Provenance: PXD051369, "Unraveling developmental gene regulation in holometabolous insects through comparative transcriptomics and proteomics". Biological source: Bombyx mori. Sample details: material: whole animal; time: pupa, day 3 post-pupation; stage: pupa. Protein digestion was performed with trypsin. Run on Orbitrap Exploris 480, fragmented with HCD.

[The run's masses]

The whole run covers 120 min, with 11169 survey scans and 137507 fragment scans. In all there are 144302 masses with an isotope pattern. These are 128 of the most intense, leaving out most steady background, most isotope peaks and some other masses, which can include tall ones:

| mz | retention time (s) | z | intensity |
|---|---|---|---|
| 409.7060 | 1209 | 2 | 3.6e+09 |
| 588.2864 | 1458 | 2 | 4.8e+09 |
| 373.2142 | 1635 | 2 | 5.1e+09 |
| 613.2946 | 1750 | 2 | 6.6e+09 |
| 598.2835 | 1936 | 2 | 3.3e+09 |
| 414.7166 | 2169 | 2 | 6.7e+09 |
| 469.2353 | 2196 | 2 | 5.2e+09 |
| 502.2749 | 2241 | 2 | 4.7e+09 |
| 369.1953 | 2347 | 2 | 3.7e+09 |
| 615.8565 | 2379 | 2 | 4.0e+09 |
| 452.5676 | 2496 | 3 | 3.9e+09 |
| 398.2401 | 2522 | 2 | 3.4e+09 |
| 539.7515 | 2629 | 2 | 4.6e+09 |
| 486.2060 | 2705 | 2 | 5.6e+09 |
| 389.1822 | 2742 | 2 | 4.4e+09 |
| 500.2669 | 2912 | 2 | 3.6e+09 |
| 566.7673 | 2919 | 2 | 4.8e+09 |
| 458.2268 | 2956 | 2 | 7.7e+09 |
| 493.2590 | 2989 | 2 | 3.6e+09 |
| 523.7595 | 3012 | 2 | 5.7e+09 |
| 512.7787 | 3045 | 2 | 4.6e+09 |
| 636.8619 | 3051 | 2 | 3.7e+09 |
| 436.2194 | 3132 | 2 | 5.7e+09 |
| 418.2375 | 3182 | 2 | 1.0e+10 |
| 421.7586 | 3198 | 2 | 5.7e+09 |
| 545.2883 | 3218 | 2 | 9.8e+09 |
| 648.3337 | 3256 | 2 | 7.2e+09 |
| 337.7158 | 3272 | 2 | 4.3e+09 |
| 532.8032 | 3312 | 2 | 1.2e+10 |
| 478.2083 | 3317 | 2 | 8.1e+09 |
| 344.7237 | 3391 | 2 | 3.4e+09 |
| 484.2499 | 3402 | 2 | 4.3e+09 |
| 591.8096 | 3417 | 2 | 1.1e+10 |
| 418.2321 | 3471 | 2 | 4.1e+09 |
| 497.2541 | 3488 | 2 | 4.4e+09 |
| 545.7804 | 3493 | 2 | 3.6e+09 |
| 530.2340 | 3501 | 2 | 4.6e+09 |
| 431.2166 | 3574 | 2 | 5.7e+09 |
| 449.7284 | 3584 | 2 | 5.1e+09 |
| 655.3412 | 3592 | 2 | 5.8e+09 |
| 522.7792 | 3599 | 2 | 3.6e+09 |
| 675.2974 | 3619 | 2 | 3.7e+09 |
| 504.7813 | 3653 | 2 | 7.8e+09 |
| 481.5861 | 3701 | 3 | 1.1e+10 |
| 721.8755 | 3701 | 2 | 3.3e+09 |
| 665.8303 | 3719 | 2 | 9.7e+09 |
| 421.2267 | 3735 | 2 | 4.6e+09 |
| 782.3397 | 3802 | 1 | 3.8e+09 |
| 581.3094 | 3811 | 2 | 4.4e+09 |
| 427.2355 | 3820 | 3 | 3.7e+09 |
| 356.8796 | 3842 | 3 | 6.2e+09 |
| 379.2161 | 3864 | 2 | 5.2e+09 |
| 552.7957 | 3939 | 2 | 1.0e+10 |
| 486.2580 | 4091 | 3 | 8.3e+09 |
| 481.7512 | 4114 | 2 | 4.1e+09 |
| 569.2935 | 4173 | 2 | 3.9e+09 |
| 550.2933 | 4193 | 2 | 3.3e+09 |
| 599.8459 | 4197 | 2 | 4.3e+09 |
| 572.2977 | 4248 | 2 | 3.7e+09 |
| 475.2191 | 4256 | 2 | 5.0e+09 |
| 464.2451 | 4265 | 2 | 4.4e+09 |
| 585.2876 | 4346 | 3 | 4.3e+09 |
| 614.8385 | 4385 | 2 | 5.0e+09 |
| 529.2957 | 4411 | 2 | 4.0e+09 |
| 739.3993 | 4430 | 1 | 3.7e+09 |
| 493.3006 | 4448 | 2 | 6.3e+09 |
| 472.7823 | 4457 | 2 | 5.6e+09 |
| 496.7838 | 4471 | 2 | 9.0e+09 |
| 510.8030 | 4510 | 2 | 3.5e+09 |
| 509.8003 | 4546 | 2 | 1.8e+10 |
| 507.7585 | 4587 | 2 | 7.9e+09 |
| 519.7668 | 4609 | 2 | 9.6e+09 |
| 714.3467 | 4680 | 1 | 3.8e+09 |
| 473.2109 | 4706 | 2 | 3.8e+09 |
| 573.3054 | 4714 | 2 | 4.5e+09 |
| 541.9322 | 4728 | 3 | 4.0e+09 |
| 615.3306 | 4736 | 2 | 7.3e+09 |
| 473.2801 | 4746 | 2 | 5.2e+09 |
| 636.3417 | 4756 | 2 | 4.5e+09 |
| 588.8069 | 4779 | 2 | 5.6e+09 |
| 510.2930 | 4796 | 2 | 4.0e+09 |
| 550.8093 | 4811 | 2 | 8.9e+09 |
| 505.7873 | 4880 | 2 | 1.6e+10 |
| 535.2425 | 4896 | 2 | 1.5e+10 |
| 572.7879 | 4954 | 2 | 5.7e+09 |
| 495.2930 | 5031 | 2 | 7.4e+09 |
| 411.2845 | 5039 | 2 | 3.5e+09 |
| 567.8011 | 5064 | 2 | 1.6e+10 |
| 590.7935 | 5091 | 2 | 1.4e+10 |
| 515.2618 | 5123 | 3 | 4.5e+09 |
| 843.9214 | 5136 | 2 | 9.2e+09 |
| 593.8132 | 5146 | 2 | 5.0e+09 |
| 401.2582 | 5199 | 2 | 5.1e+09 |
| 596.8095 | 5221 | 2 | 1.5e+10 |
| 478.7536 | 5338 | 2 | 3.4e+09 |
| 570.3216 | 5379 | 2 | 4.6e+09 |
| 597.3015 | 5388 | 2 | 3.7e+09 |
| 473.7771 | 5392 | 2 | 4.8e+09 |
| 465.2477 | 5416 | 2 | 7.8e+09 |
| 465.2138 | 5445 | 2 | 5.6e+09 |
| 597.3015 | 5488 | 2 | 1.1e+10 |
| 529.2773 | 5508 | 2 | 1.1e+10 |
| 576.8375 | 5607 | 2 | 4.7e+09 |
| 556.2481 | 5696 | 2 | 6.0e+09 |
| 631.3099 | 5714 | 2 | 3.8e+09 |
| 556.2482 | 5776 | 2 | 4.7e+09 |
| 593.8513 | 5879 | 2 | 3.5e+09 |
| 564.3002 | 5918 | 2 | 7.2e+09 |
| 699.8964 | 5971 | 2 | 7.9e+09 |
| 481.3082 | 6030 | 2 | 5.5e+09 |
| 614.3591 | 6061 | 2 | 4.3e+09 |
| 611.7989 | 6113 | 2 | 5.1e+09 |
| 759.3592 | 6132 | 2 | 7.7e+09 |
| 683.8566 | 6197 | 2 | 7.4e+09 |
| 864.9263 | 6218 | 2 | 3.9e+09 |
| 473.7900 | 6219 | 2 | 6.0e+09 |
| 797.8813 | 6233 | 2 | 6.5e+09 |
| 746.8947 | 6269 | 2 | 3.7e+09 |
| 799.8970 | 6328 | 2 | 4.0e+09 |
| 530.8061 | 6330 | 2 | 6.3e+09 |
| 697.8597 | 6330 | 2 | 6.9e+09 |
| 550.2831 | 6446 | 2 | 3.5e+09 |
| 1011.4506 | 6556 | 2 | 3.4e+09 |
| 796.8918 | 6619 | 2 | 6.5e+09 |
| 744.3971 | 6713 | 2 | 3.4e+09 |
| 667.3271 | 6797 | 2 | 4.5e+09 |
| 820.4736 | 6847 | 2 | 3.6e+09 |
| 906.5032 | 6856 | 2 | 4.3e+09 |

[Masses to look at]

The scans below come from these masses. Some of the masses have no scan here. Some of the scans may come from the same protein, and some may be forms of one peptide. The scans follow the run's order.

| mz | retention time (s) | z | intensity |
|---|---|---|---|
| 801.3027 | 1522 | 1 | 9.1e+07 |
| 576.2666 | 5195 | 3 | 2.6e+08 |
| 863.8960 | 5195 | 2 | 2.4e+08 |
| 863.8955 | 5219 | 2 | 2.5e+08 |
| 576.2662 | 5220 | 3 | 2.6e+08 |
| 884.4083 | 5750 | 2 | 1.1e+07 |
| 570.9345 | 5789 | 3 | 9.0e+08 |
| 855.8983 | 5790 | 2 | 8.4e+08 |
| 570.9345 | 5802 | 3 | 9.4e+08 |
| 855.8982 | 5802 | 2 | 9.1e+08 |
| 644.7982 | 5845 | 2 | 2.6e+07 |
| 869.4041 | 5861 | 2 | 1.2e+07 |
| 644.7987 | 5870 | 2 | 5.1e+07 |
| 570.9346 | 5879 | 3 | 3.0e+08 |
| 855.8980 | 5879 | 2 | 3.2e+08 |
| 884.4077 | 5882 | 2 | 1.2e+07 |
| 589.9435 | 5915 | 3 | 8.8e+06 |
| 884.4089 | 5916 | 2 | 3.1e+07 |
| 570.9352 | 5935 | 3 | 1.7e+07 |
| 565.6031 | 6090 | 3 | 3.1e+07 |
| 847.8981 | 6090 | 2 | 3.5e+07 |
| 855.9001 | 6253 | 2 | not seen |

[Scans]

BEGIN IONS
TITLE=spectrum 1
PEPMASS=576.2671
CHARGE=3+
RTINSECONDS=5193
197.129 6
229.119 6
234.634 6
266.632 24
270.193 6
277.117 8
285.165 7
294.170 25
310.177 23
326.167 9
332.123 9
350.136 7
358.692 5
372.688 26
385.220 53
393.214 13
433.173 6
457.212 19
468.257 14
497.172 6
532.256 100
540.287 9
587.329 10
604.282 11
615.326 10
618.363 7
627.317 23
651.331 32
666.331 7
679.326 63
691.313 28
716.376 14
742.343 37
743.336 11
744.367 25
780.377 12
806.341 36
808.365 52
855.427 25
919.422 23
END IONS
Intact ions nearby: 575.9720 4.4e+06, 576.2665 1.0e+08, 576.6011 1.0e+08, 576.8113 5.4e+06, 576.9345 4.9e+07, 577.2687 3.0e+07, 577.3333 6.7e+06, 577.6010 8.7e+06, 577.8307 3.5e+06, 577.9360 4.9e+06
Proposed sequence: RLDM[Oxidation]FELDSFM[Oxidation]YK
How sure: 0.99
Alternative assignments: none
From: Sex-specific storage-protein 1 (SP1, P09179)
Assigned peaks: 229.119 (int. LD), 266.632 (b4^2), 270.193 (b2), 277.117 (int. FE), 310.177 (y2), 332.123 (int. DSF-H2O), 350.136 (int. DSF), 385.220 (b3), 393.214 (y3-CH4SO), 457.212 (y3), 468.257 (b4-CH4SO), 497.172 (int. DSFM[Oxidation]), 532.256 (b4), 540.287 (y4-CH4SO), 604.282 (y4), 615.326 (b5-CH4SO), 627.317 (y5-CH4SO), 651.331 (a5), 679.326 (b5), 691.313 (y5), 742.343 (y6-CH4SO), 744.367 (b6-CH4SO), 780.377 (a6), 806.341 (y6), 808.365 (b6), 855.427 (y7-CH4SO), 919.422 (y7)

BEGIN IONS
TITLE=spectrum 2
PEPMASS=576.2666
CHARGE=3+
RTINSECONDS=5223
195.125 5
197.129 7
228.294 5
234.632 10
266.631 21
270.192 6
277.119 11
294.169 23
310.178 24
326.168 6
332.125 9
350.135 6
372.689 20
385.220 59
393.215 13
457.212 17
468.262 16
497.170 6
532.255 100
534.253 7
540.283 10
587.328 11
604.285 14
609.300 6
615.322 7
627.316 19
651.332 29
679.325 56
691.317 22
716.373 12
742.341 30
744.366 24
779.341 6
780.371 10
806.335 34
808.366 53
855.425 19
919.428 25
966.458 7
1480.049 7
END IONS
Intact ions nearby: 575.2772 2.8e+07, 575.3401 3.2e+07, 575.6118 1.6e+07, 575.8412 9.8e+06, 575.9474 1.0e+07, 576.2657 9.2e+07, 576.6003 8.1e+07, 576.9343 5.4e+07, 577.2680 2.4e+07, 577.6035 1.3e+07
Same precursor as scan 1. Recurring here: scan 1's b5, b6, y2, y3, y4, y5, y6 and y7.
Proposed sequence: RLDM[Oxidation]FELDSFM[Oxidation]YK
How sure: 0.99
Alternative assignments: none
From: Sex-specific storage-protein 1 (SP1, P09179)
Assigned peaks: 266.631 (b4^2), 270.192 (b2), 277.119 (int. FE), 310.178 (y2), 332.125 (int. DSF-H2O), 350.135 (int. DSF), 385.220 (b3), 393.215 (y3-CH4SO), 457.212 (y3), 497.170 (int. DSFM[Oxidation]), 532.255 (b4), 540.283 (y4-CH4SO), 604.285 (y4), 615.322 (b5-CH4SO), 627.316 (y5-CH4SO), 651.332 (a5), 679.325 (b5), 691.317 (y5), 742.341 (y6-CH4SO), 744.366 (b6-CH4SO), 780.371 (a6), 806.335 (y6), 808.366 (b6), 855.425 (y7-CH4SO), 919.428 (y7)

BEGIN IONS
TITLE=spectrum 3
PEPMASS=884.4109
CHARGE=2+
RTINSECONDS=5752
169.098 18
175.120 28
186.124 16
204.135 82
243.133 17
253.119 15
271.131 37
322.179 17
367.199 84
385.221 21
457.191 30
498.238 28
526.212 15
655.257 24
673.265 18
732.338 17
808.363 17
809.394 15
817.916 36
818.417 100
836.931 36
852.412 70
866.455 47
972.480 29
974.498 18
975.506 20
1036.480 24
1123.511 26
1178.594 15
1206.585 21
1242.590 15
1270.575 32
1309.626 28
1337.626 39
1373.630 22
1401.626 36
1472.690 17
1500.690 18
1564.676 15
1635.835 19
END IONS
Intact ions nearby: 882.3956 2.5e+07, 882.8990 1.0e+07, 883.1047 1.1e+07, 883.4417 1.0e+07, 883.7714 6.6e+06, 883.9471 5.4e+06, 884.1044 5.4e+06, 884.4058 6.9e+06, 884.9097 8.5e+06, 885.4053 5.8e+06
Proposed sequence: unidentified

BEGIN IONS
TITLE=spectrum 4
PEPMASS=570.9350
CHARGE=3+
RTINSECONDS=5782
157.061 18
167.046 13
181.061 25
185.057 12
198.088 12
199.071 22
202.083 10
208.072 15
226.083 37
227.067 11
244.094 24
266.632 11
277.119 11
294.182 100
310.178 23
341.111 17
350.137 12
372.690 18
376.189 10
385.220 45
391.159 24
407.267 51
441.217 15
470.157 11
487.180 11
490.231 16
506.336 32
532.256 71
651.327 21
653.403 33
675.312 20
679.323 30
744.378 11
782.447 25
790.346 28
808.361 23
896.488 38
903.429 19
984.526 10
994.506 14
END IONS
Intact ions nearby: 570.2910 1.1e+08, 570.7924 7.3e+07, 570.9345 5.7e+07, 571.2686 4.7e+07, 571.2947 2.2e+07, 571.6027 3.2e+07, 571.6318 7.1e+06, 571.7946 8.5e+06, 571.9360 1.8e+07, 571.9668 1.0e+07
Compared with scan 2, this peptide measures about 15.99 Da lighter. Shared peaks include that scan's b3, b4, b4^2, b5, b6 and y2. Shifted by that mass: that scan's y3 to 441.217, y5 to 675.312, y6 to 790.346, y7 to 903.429.
Proposed sequence: RLDM[Oxidation]FELDSFMYK
How sure: 0.99
Alternative assignments: none
From: Sex-specific storage-protein 1 (SP1, P09179)
Assigned peaks: 266.632 (b4^2), 310.178 (y2), 350.137 (int. DSF), 385.220 (b3), 441.217 (y3), 532.256 (b4), 651.327 (a5), 675.312 (y5), 679.323 (b5), 790.346 (y6), 808.361 (b6), 903.429 (y7)

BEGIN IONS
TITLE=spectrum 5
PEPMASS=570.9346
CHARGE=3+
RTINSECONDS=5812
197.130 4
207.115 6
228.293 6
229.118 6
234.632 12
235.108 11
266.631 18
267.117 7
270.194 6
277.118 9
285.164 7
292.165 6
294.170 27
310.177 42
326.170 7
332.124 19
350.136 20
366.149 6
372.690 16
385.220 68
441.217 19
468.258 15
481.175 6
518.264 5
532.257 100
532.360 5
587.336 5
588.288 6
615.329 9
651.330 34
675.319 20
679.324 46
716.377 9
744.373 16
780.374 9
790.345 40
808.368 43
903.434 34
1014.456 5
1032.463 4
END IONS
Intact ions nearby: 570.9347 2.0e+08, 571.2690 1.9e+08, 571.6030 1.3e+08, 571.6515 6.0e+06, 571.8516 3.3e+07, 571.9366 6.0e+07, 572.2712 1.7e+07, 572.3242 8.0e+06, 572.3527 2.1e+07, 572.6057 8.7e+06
Same precursor as scan 4. The peaks in common include scan 4's b4^2, b5, b6, y2, y3, y5, y6 and y7.
Proposed sequence: RLDM[Oxidation]FELDSFMYK
How sure: 0.99
Alternative assignments: none
From: Sex-specific storage-protein 1 (SP1, P09179)
Assigned peaks: 207.115 (int. SF-CO), 229.118 (int. LD), 235.108 (int. SF), 266.631 (b4^2), 270.194 (b2), 277.118 (int. FE), 292.165 (y2-H2O), 310.177 (y2), 332.124 (int. DSF-H2O), 350.136 (int. DSF), 366.149 (int. SFM), 385.220 (b3), 441.217 (y3), 468.258 (b4-CH4SO), 481.175 (int. DSFM), 532.257 (b4), 588.288 (y4), 615.329 (b5-CH4SO), 651.330 (a5), 675.319 (y5), 679.324 (b5), 744.373 (b6-CH4SO), 780.374 (a6), 790.345 (y6), 808.368 (b6), 903.434 (y7), 1014.456 (y8-H2O), 1032.463 (y8)

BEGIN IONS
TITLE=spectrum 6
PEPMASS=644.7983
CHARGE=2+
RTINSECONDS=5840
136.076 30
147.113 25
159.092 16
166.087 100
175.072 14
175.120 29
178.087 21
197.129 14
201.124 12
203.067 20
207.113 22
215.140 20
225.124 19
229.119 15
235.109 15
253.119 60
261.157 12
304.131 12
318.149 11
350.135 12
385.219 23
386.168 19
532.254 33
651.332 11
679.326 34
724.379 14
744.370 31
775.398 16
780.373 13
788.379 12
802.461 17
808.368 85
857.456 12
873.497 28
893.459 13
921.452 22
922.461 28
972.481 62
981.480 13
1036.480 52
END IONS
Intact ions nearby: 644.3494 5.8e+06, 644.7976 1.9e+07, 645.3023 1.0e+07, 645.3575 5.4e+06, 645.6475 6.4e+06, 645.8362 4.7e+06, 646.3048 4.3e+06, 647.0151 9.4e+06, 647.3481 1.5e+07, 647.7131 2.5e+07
Against scan 5, the neutral mass is about 422.20 Da lighter. The peaks in common include scan 5's b3, b4, b5 and b6. Shifted by that mass: that scan's y4 to 166.087 (y1 here), y5 to 253.119 (y2 here).
Proposed sequence: RLDM[Oxidation]FELDSF
How sure: 0.99
Alternative assignments: none
From: Sex-specific storage-protein 1 (SP1, P09179)
Assigned peaks: 166.087 (y1), 175.072 (int. DS-CO), 201.124 (int. LD-CO), 203.067 (int. DS), 229.119 (int. LD), 235.109 (y2-H2O), 253.119 (y2), 350.135 (y3-H2O), 385.219 (b3), 532.254 (b4), 651.332 (a5), 679.326 (b5), 744.370 (b6-CH4SO), 780.373 (a6), 808.368 (b6), 857.456 (b7-CH4SO), 893.459 (a7), 921.452 (b7), 972.481 (b8-CH4SO), 1036.480 (b8)

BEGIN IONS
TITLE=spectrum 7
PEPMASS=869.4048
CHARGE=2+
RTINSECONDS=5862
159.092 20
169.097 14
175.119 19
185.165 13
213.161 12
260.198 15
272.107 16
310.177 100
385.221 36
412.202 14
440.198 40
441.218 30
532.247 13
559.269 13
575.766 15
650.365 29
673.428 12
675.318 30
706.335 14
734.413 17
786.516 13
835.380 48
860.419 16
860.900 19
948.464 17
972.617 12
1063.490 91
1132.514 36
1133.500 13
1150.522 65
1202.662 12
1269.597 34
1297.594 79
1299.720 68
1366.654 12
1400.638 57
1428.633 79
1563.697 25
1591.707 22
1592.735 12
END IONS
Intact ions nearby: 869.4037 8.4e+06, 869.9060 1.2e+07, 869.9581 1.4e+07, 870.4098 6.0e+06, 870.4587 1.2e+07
Proposed sequence: no reliable match

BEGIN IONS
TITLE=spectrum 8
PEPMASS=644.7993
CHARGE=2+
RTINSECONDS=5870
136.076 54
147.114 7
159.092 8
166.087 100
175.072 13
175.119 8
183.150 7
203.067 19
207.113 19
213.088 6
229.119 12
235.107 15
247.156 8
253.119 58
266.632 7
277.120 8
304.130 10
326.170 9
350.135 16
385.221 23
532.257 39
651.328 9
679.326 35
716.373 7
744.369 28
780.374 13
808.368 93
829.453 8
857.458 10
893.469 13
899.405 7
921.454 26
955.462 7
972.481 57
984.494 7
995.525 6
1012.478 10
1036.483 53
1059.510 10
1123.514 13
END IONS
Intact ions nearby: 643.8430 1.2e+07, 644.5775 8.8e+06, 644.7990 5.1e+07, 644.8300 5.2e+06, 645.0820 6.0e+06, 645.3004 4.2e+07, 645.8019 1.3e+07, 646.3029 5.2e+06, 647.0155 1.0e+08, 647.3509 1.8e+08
The same precursor as scan 6. Recurring here: scan 6's b3, b4, b5, b6, b7, b8, y1 and y2.
Proposed sequence: RLDM[Oxidation]FELDSF
How sure: 0.99
Alternative assignments: none
From: Sex-specific storage-protein 1 (SP1, P09179)
Assigned peaks: 166.087 (y1), 175.072 (int. DS-CO), 203.067 (int. DS), 229.119 (int. LD), 235.107 (y2-H2O), 253.119 (y2), 277.120 (int. FE), 350.135 (y3-H2O), 385.221 (b3), 532.257 (b4), 651.328 (a5), 679.326 (b5), 744.369 (b6-CH4SO), 780.374 (a6), 808.368 (b6), 857.458 (b7-CH4SO), 921.454 (b7), 972.481 (b8-CH4SO), 1036.483 (b8), 1059.510 (b9-CH4SO), 1123.514 (b9)

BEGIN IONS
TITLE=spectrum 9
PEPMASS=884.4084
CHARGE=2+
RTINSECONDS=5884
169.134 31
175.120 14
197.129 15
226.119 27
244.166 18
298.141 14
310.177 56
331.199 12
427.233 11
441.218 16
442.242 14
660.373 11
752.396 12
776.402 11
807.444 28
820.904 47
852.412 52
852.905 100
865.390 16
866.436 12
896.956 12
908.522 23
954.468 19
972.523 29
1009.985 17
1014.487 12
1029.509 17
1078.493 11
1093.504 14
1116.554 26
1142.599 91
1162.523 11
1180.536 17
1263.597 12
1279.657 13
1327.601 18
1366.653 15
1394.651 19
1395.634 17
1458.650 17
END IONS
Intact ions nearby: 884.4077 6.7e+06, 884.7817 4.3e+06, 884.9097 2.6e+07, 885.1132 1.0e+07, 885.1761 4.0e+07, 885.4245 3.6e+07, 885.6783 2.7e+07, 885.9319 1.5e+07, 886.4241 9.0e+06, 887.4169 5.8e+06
Proposed sequence: [Carbamidomethyl]-RLDM[Oxidation]FELDSFMYK
How sure: 0.35
Alternative assignments: RLD[Carbamidomethyl]M[Oxidation]FELDSFMYK (0.30)
The fragments leave the site open.
From: Sex-specific storage-protein 1 (SP1, P09179), if the peptide is right
Assigned peaks, taking the likeliest candidate: 310.177 (y2), 441.218 (y3), 442.242 (b3), 852.412 (precursor-CH4SO^2), 865.390 (b6), 1029.509 (b8-CH4SO), 1093.504 (b8), 1162.523 (b9-H2O), 1180.536 (b9), 1263.597 (b10-CH4SO), 1327.601 (b10), 1394.651 (b11-CH4SO), 1458.650 (b11)

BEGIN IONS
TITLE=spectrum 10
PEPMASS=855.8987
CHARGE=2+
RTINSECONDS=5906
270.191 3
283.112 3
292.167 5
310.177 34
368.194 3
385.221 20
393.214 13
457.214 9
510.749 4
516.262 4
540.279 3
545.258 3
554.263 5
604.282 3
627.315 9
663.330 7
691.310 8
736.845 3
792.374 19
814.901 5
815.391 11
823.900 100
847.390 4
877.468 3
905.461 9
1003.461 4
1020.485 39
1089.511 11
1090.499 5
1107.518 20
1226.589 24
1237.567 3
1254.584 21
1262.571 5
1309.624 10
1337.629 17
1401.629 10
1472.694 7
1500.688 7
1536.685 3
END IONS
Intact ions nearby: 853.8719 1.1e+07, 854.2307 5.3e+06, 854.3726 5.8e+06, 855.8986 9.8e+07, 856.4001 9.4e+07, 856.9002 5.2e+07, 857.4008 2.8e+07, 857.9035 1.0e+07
The same neutral mass as scan 5, at another charge, but 2 min later. A modification may sit on another residue here, which would move the fragments between the two sites. The peaks in common include scan 5's b2, b3 and y2.
Proposed sequence: RLDMFELDSFM[Oxidation]YK
How sure: 0.99
Alternative assignments: none
From: Sex-specific storage-protein 1 (SP1, P09179)
Assigned peaks: 270.191 (b2), 292.167 (y2-H2O), 310.177 (y2), 368.194 (b3-NH3), 385.221 (b3), 393.214 (y3-CH4SO), 457.214 (y3), 510.749 (b8^2), 516.262 (b4), 545.258 (b9-H2O^2), 554.263 (b9^2), 604.282 (y4), 627.315 (y5-CH4SO), 663.330 (b5), 691.310 (y5), 792.374 (b6), 823.900 (precursor-CH4SO^2), 847.390 (precursor-NH3^2), 877.468 (a7), 905.461 (b7), 1003.461 (b8-NH3), 1020.485 (b8), 1089.511 (b9-H2O), 1090.499 (b9-NH3), 1107.518 (b9), 1226.589 (a10), 1237.567 (b10-NH3), 1254.584 (b10), 1337.629 (b11-CH4SO), 1401.629 (b11), 1500.688 (b12-CH4SO), 1536.685 (y12-H2O)

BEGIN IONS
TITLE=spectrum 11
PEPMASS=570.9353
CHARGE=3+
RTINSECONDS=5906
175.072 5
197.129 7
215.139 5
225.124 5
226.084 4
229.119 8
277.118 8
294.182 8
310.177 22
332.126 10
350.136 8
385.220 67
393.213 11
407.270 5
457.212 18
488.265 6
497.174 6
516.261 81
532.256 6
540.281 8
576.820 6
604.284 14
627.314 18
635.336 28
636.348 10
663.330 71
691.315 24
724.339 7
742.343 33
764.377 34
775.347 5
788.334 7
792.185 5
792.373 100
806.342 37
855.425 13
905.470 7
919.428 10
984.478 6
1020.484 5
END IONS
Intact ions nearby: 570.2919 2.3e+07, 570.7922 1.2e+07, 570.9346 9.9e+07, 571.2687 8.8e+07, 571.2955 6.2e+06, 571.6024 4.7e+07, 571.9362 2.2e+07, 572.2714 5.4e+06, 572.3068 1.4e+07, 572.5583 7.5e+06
Same neutral mass as scan 10, at another charge and at about the same time. Shared peaks include scan 10's b4, b5, b6, b8, y2, y3, y4 and y5.
Proposed sequence: RLDMFELDSFM[Oxidation]YK
How sure: 0.99
Alternative assignments: none
From: Sex-specific storage-protein 1 (SP1, P09179)
Assigned peaks: 229.119 (int. LD), 277.118 (int. FE), 310.177 (y2), 332.126 (int. DSF-H2O), 350.136 (int. DSF), 385.220 (b3), 393.213 (y3-CH4SO), 457.212 (y3), 488.265 (a4), 497.174 (int. DSFM[Oxidation]), 516.261 (b4), 540.281 (y4-CH4SO), 604.284 (y4), 627.314 (y5-CH4SO), 635.336 (a5), 663.330 (b5), 691.315 (y5), 742.343 (y6-CH4SO), 764.377 (a6), 775.347 (b6-NH3), 788.334 (y6-H2O), 792.373 (b6), 806.342 (y6), 855.425 (y7-CH4SO), 919.428 (y7), 1020.484 (b8)

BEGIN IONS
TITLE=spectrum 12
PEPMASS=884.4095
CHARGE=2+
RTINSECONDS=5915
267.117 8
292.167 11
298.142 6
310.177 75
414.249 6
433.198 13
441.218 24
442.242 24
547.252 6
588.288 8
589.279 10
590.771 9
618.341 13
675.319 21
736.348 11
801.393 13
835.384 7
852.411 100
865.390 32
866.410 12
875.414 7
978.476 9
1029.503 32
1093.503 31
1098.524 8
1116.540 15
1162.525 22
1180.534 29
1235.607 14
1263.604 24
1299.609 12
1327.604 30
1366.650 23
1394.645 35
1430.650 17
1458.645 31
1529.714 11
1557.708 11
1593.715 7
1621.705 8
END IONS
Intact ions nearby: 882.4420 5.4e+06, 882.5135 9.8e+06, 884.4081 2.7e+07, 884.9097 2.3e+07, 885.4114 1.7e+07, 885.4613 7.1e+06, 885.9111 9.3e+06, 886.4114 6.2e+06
Proposed sequence: RLD[Carbamidomethyl]M[Oxidation]FELDSFMYK
How sure: 0.35
Alternative assignments: [Carbamidomethyl]-RLDM[Oxidation]FELDSFMYK (0.30)
The fragments leave the site open.
From: Sex-specific storage-protein 1 (SP1, P09179), if the peptide is right
Assigned peaks, taking the likeliest candidate: 292.167 (y2-H2O), 310.177 (y2), 414.249 (a3), 433.198 (b6^2), 441.218 (y3), 442.242 (b3), 547.252 (b8^2), 588.288 (y4), 589.279 (b4), 590.771 (b9^2), 675.319 (y5), 736.348 (b5), 801.393 (b6-CH4SO), 852.411 (precursor-CH4SO^2), 865.390 (b6), 978.476 (b7), 1029.503 (b8-CH4SO), 1093.503 (b8), 1116.540 (b9-CH4SO), 1162.525 (b9-H2O), 1180.534 (b9), 1263.604 (b10-CH4SO), 1299.609 (a10), 1327.604 (b10), 1394.645 (b11-CH4SO), 1430.650 (a11), 1458.645 (b11), 1557.708 (b12-CH4SO), 1593.715 (y12-H2O), 1621.705 (b12)

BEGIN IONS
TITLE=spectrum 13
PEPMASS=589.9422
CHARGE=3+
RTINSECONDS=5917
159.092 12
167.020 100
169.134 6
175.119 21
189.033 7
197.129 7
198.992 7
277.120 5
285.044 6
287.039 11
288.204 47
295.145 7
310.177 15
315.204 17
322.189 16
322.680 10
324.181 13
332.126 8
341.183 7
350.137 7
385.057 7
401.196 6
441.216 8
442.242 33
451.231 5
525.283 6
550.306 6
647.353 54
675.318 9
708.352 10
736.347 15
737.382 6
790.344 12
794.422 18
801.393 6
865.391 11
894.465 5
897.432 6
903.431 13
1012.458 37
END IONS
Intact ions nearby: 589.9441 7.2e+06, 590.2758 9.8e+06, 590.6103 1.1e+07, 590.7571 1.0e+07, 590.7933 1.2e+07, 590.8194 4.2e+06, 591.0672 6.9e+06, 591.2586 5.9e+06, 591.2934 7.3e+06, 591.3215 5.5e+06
Relative to scan 4, this peptide measures about 57.02 Da heavier. The peaks in common include scan 4's y2, y3, y5, y6 and y7. Shifted by that mass, divided by the ion's charge: that scan's b3 to 442.242, b4^2 to 295.145, b5 to 736.347, b6 to 865.391.
Proposed sequence: [Carbamidomethyl]-RLDM[Oxidation]FELDSFMYK
How sure: 0.60
Alternative assignments: RLD[Carbamidomethyl]M[Oxidation]FELDSFMYK (0.10)
The fragments leave the site open.
From: Sex-specific storage-protein 1 (SP1, P09179), if the peptide is right
Assigned peaks, taking the likeliest candidate: 295.145 (b4^2), 310.177 (y2), 332.126 (int. DSF-H2O), 350.137 (int. DSF), 441.216 (y3), 442.242 (b3), 525.283 (b4-CH4SO), 675.318 (y5), 708.352 (a5), 736.347 (b5), 790.344 (y6), 801.393 (b6-CH4SO), 865.391 (b6), 903.431 (y7)

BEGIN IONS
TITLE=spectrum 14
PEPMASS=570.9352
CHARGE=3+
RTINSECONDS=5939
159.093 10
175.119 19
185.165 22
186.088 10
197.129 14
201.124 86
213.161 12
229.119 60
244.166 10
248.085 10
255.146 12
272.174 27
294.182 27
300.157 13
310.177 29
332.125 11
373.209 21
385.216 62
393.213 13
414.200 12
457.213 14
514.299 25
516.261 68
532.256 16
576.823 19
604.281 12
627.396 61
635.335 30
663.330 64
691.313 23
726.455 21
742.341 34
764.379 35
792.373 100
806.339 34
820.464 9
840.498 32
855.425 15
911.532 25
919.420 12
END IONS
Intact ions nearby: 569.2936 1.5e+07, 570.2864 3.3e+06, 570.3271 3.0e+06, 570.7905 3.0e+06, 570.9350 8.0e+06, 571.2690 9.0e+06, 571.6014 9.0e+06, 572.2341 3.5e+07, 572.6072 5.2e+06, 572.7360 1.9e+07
The same precursor as scan 11. Recurring here: that scan's b5, b6, y2, y3, y4, y5, y6 and y7.
Proposed sequence: RLDMFELDSFM[Oxidation]YK
How sure: 0.99
Alternative assignments: none
From: Sex-specific storage-protein 1 (SP1, P09179)
Assigned peaks: 310.177 (y2), 385.216 (b3), 393.213 (y3-CH4SO), 457.213 (y3), 516.261 (b4), 604.281 (y4), 635.335 (a5), 663.330 (b5), 691.313 (y5), 742.341 (y6-CH4SO), 764.379 (a6), 792.373 (b6), 806.339 (y6), 855.425 (y7-CH4SO), 919.420 (y7)
Probably co-isolated: DLANVLEIPR/2 at m/z 570.33, with 175.119 (y1), 229.119 (b2), 272.174 (y2), 300.157 (b3), 414.200 (b4), 514.299 (y4), 726.455 (y6), 840.498 (y7), 911.532 (y8)

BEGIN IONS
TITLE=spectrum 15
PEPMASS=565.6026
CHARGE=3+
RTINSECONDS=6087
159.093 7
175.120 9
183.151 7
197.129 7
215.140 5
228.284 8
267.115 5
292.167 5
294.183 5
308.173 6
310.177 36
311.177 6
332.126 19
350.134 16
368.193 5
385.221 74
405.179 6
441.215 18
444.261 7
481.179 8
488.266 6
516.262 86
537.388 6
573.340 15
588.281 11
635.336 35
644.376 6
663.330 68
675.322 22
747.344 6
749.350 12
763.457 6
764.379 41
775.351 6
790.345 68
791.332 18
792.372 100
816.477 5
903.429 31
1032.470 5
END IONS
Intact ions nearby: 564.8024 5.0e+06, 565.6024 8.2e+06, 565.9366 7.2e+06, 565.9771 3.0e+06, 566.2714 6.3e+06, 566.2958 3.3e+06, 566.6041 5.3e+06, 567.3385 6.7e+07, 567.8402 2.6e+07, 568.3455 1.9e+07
Relative to scan 5, the neutral mass is about 16.00 Da lighter. The peaks in common include scan 5's b3, y2, y3, y4, y5, y6, y7 and y8. Moved by the same mass: that scan's b4 to 516.262, b5 to 663.330, b6 to 792.372.
Proposed sequence: RLDMFELDSFMYK
How sure: 0.99
Alternative assignments: none
From: Sex-specific storage-protein 1 (SP1, P09179)
Assigned peaks: 292.167 (y2-H2O), 310.177 (y2), 332.126 (int. DSF-H2O), 350.134 (int. DSF), 368.193 (b3-NH3), 385.221 (b3), 441.215 (y3), 481.179 (int. DSFM), 488.266 (a4), 516.262 (b4), 588.281 (y4), 635.336 (a5), 663.330 (b5), 675.322 (y5), 764.379 (a6), 775.351 (b6-NH3), 790.345 (y6), 792.372 (b6), 903.429 (y7), 1032.470 (y8)

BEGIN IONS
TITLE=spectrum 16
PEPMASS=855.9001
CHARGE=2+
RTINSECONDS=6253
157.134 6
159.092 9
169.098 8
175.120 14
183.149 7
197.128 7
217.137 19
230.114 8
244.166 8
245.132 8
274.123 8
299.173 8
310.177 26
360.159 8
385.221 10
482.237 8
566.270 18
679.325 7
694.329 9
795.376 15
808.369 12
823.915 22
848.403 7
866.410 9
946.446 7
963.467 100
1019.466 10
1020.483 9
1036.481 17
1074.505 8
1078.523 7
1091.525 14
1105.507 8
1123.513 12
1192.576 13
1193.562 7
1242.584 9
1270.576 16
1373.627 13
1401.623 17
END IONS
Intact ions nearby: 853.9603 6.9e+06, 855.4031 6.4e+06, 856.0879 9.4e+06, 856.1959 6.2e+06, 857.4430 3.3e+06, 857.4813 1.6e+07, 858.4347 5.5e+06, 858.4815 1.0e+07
Same neutral mass as scan 4, at another charge, but 8 min later. Shared peaks include scan 4's b3, b5, b6 and y2.
Proposed sequence: RLDM[Oxidation]FELDSFMYK
How sure: 0.99
Alternative assignments: none
From: Sex-specific storage-protein 1 (SP1, P09179)
Assigned peaks: 310.177 (y2), 385.221 (b3), 679.325 (b5), 808.369 (b6), 1036.481 (b8), 1105.507 (b9-H2O), 1123.513 (b9), 1242.584 (a10), 1270.576 (b10), 1373.627 (a11), 1401.623 (b11)
Probably co-isolated: MLDFNNINGLQLTQPATQGGYGGR/3 at m/z 855.76, with 175.120 (y1), 245.132 (b2), 360.159 (b3), 566.270 (y6), 694.329 (y7), 795.376 (y8), 848.403 (b7), 866.410 (y9), 963.467 (y10), 1019.466 (b9), 1091.525 (y11), 1192.576 (y12)

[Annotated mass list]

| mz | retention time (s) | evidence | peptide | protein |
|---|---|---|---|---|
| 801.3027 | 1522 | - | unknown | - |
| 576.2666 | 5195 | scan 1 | RLDM[Oxidation]FELDSFM[Oxidation]YK | SP1 |
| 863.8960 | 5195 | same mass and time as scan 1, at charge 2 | RLDM[Oxidation]FELDSFM[Oxidation]YK | SP1 |
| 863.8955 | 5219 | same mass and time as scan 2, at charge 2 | RLDM[Oxidation]FELDSFM[Oxidation]YK | SP1 |
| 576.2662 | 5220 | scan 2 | RLDM[Oxidation]FELDSFM[Oxidation]YK | SP1 |
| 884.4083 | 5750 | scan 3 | unknown | - |
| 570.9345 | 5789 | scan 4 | RLDM[Oxidation]FELDSFMYK | SP1 |
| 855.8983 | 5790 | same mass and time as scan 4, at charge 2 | RLDM[Oxidation]FELDSFMYK | SP1 |
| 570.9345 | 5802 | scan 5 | RLDM[Oxidation]FELDSFMYK | SP1 |
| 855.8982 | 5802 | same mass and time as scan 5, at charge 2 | RLDM[Oxidation]FELDSFMYK | SP1 |
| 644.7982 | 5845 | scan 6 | RLDM[Oxidation]FELDSF | SP1 |
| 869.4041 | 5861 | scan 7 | unknown | - |
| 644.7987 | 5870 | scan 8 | RLDM[Oxidation]FELDSF | SP1 |
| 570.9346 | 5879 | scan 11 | RLDMFELDSFM[Oxidation]YK | SP1 |
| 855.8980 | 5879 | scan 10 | RLDMFELDSFM[Oxidation]YK | SP1 |
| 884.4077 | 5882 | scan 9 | [Carbamidomethyl]-RLDM[Oxidation]FELDSFMYK (only a guess) | SP1, if the peptide is right |
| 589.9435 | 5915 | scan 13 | [Carbamidomethyl]-RLDM[Oxidation]FELDSFMYK (uncertain) | SP1, if the peptide is right |
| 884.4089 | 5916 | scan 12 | RLD[Carbamidomethyl]M[Oxidation]FELDSFMYK (only a guess) | SP1, if the peptide is right |
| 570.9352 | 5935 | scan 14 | RLDMFELDSFM[Oxidation]YK | SP1 |
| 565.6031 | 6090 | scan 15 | RLDMFELDSFMYK | SP1 |
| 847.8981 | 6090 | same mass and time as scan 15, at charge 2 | RLDMFELDSFMYK | SP1 |
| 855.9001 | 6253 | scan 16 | RLDM[Oxidation]FELDSFMYK | SP1 |

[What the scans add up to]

- Scans 1, 2, 4, 5, 6, 8, 10, 11, 14, 15 and 16: 2 peptides of Sex-specific storage-protein 1 (SP1, P09179). These scans cover residues 550-562 of its 747 residues. Scans 9, 12 and 13 may belong here too.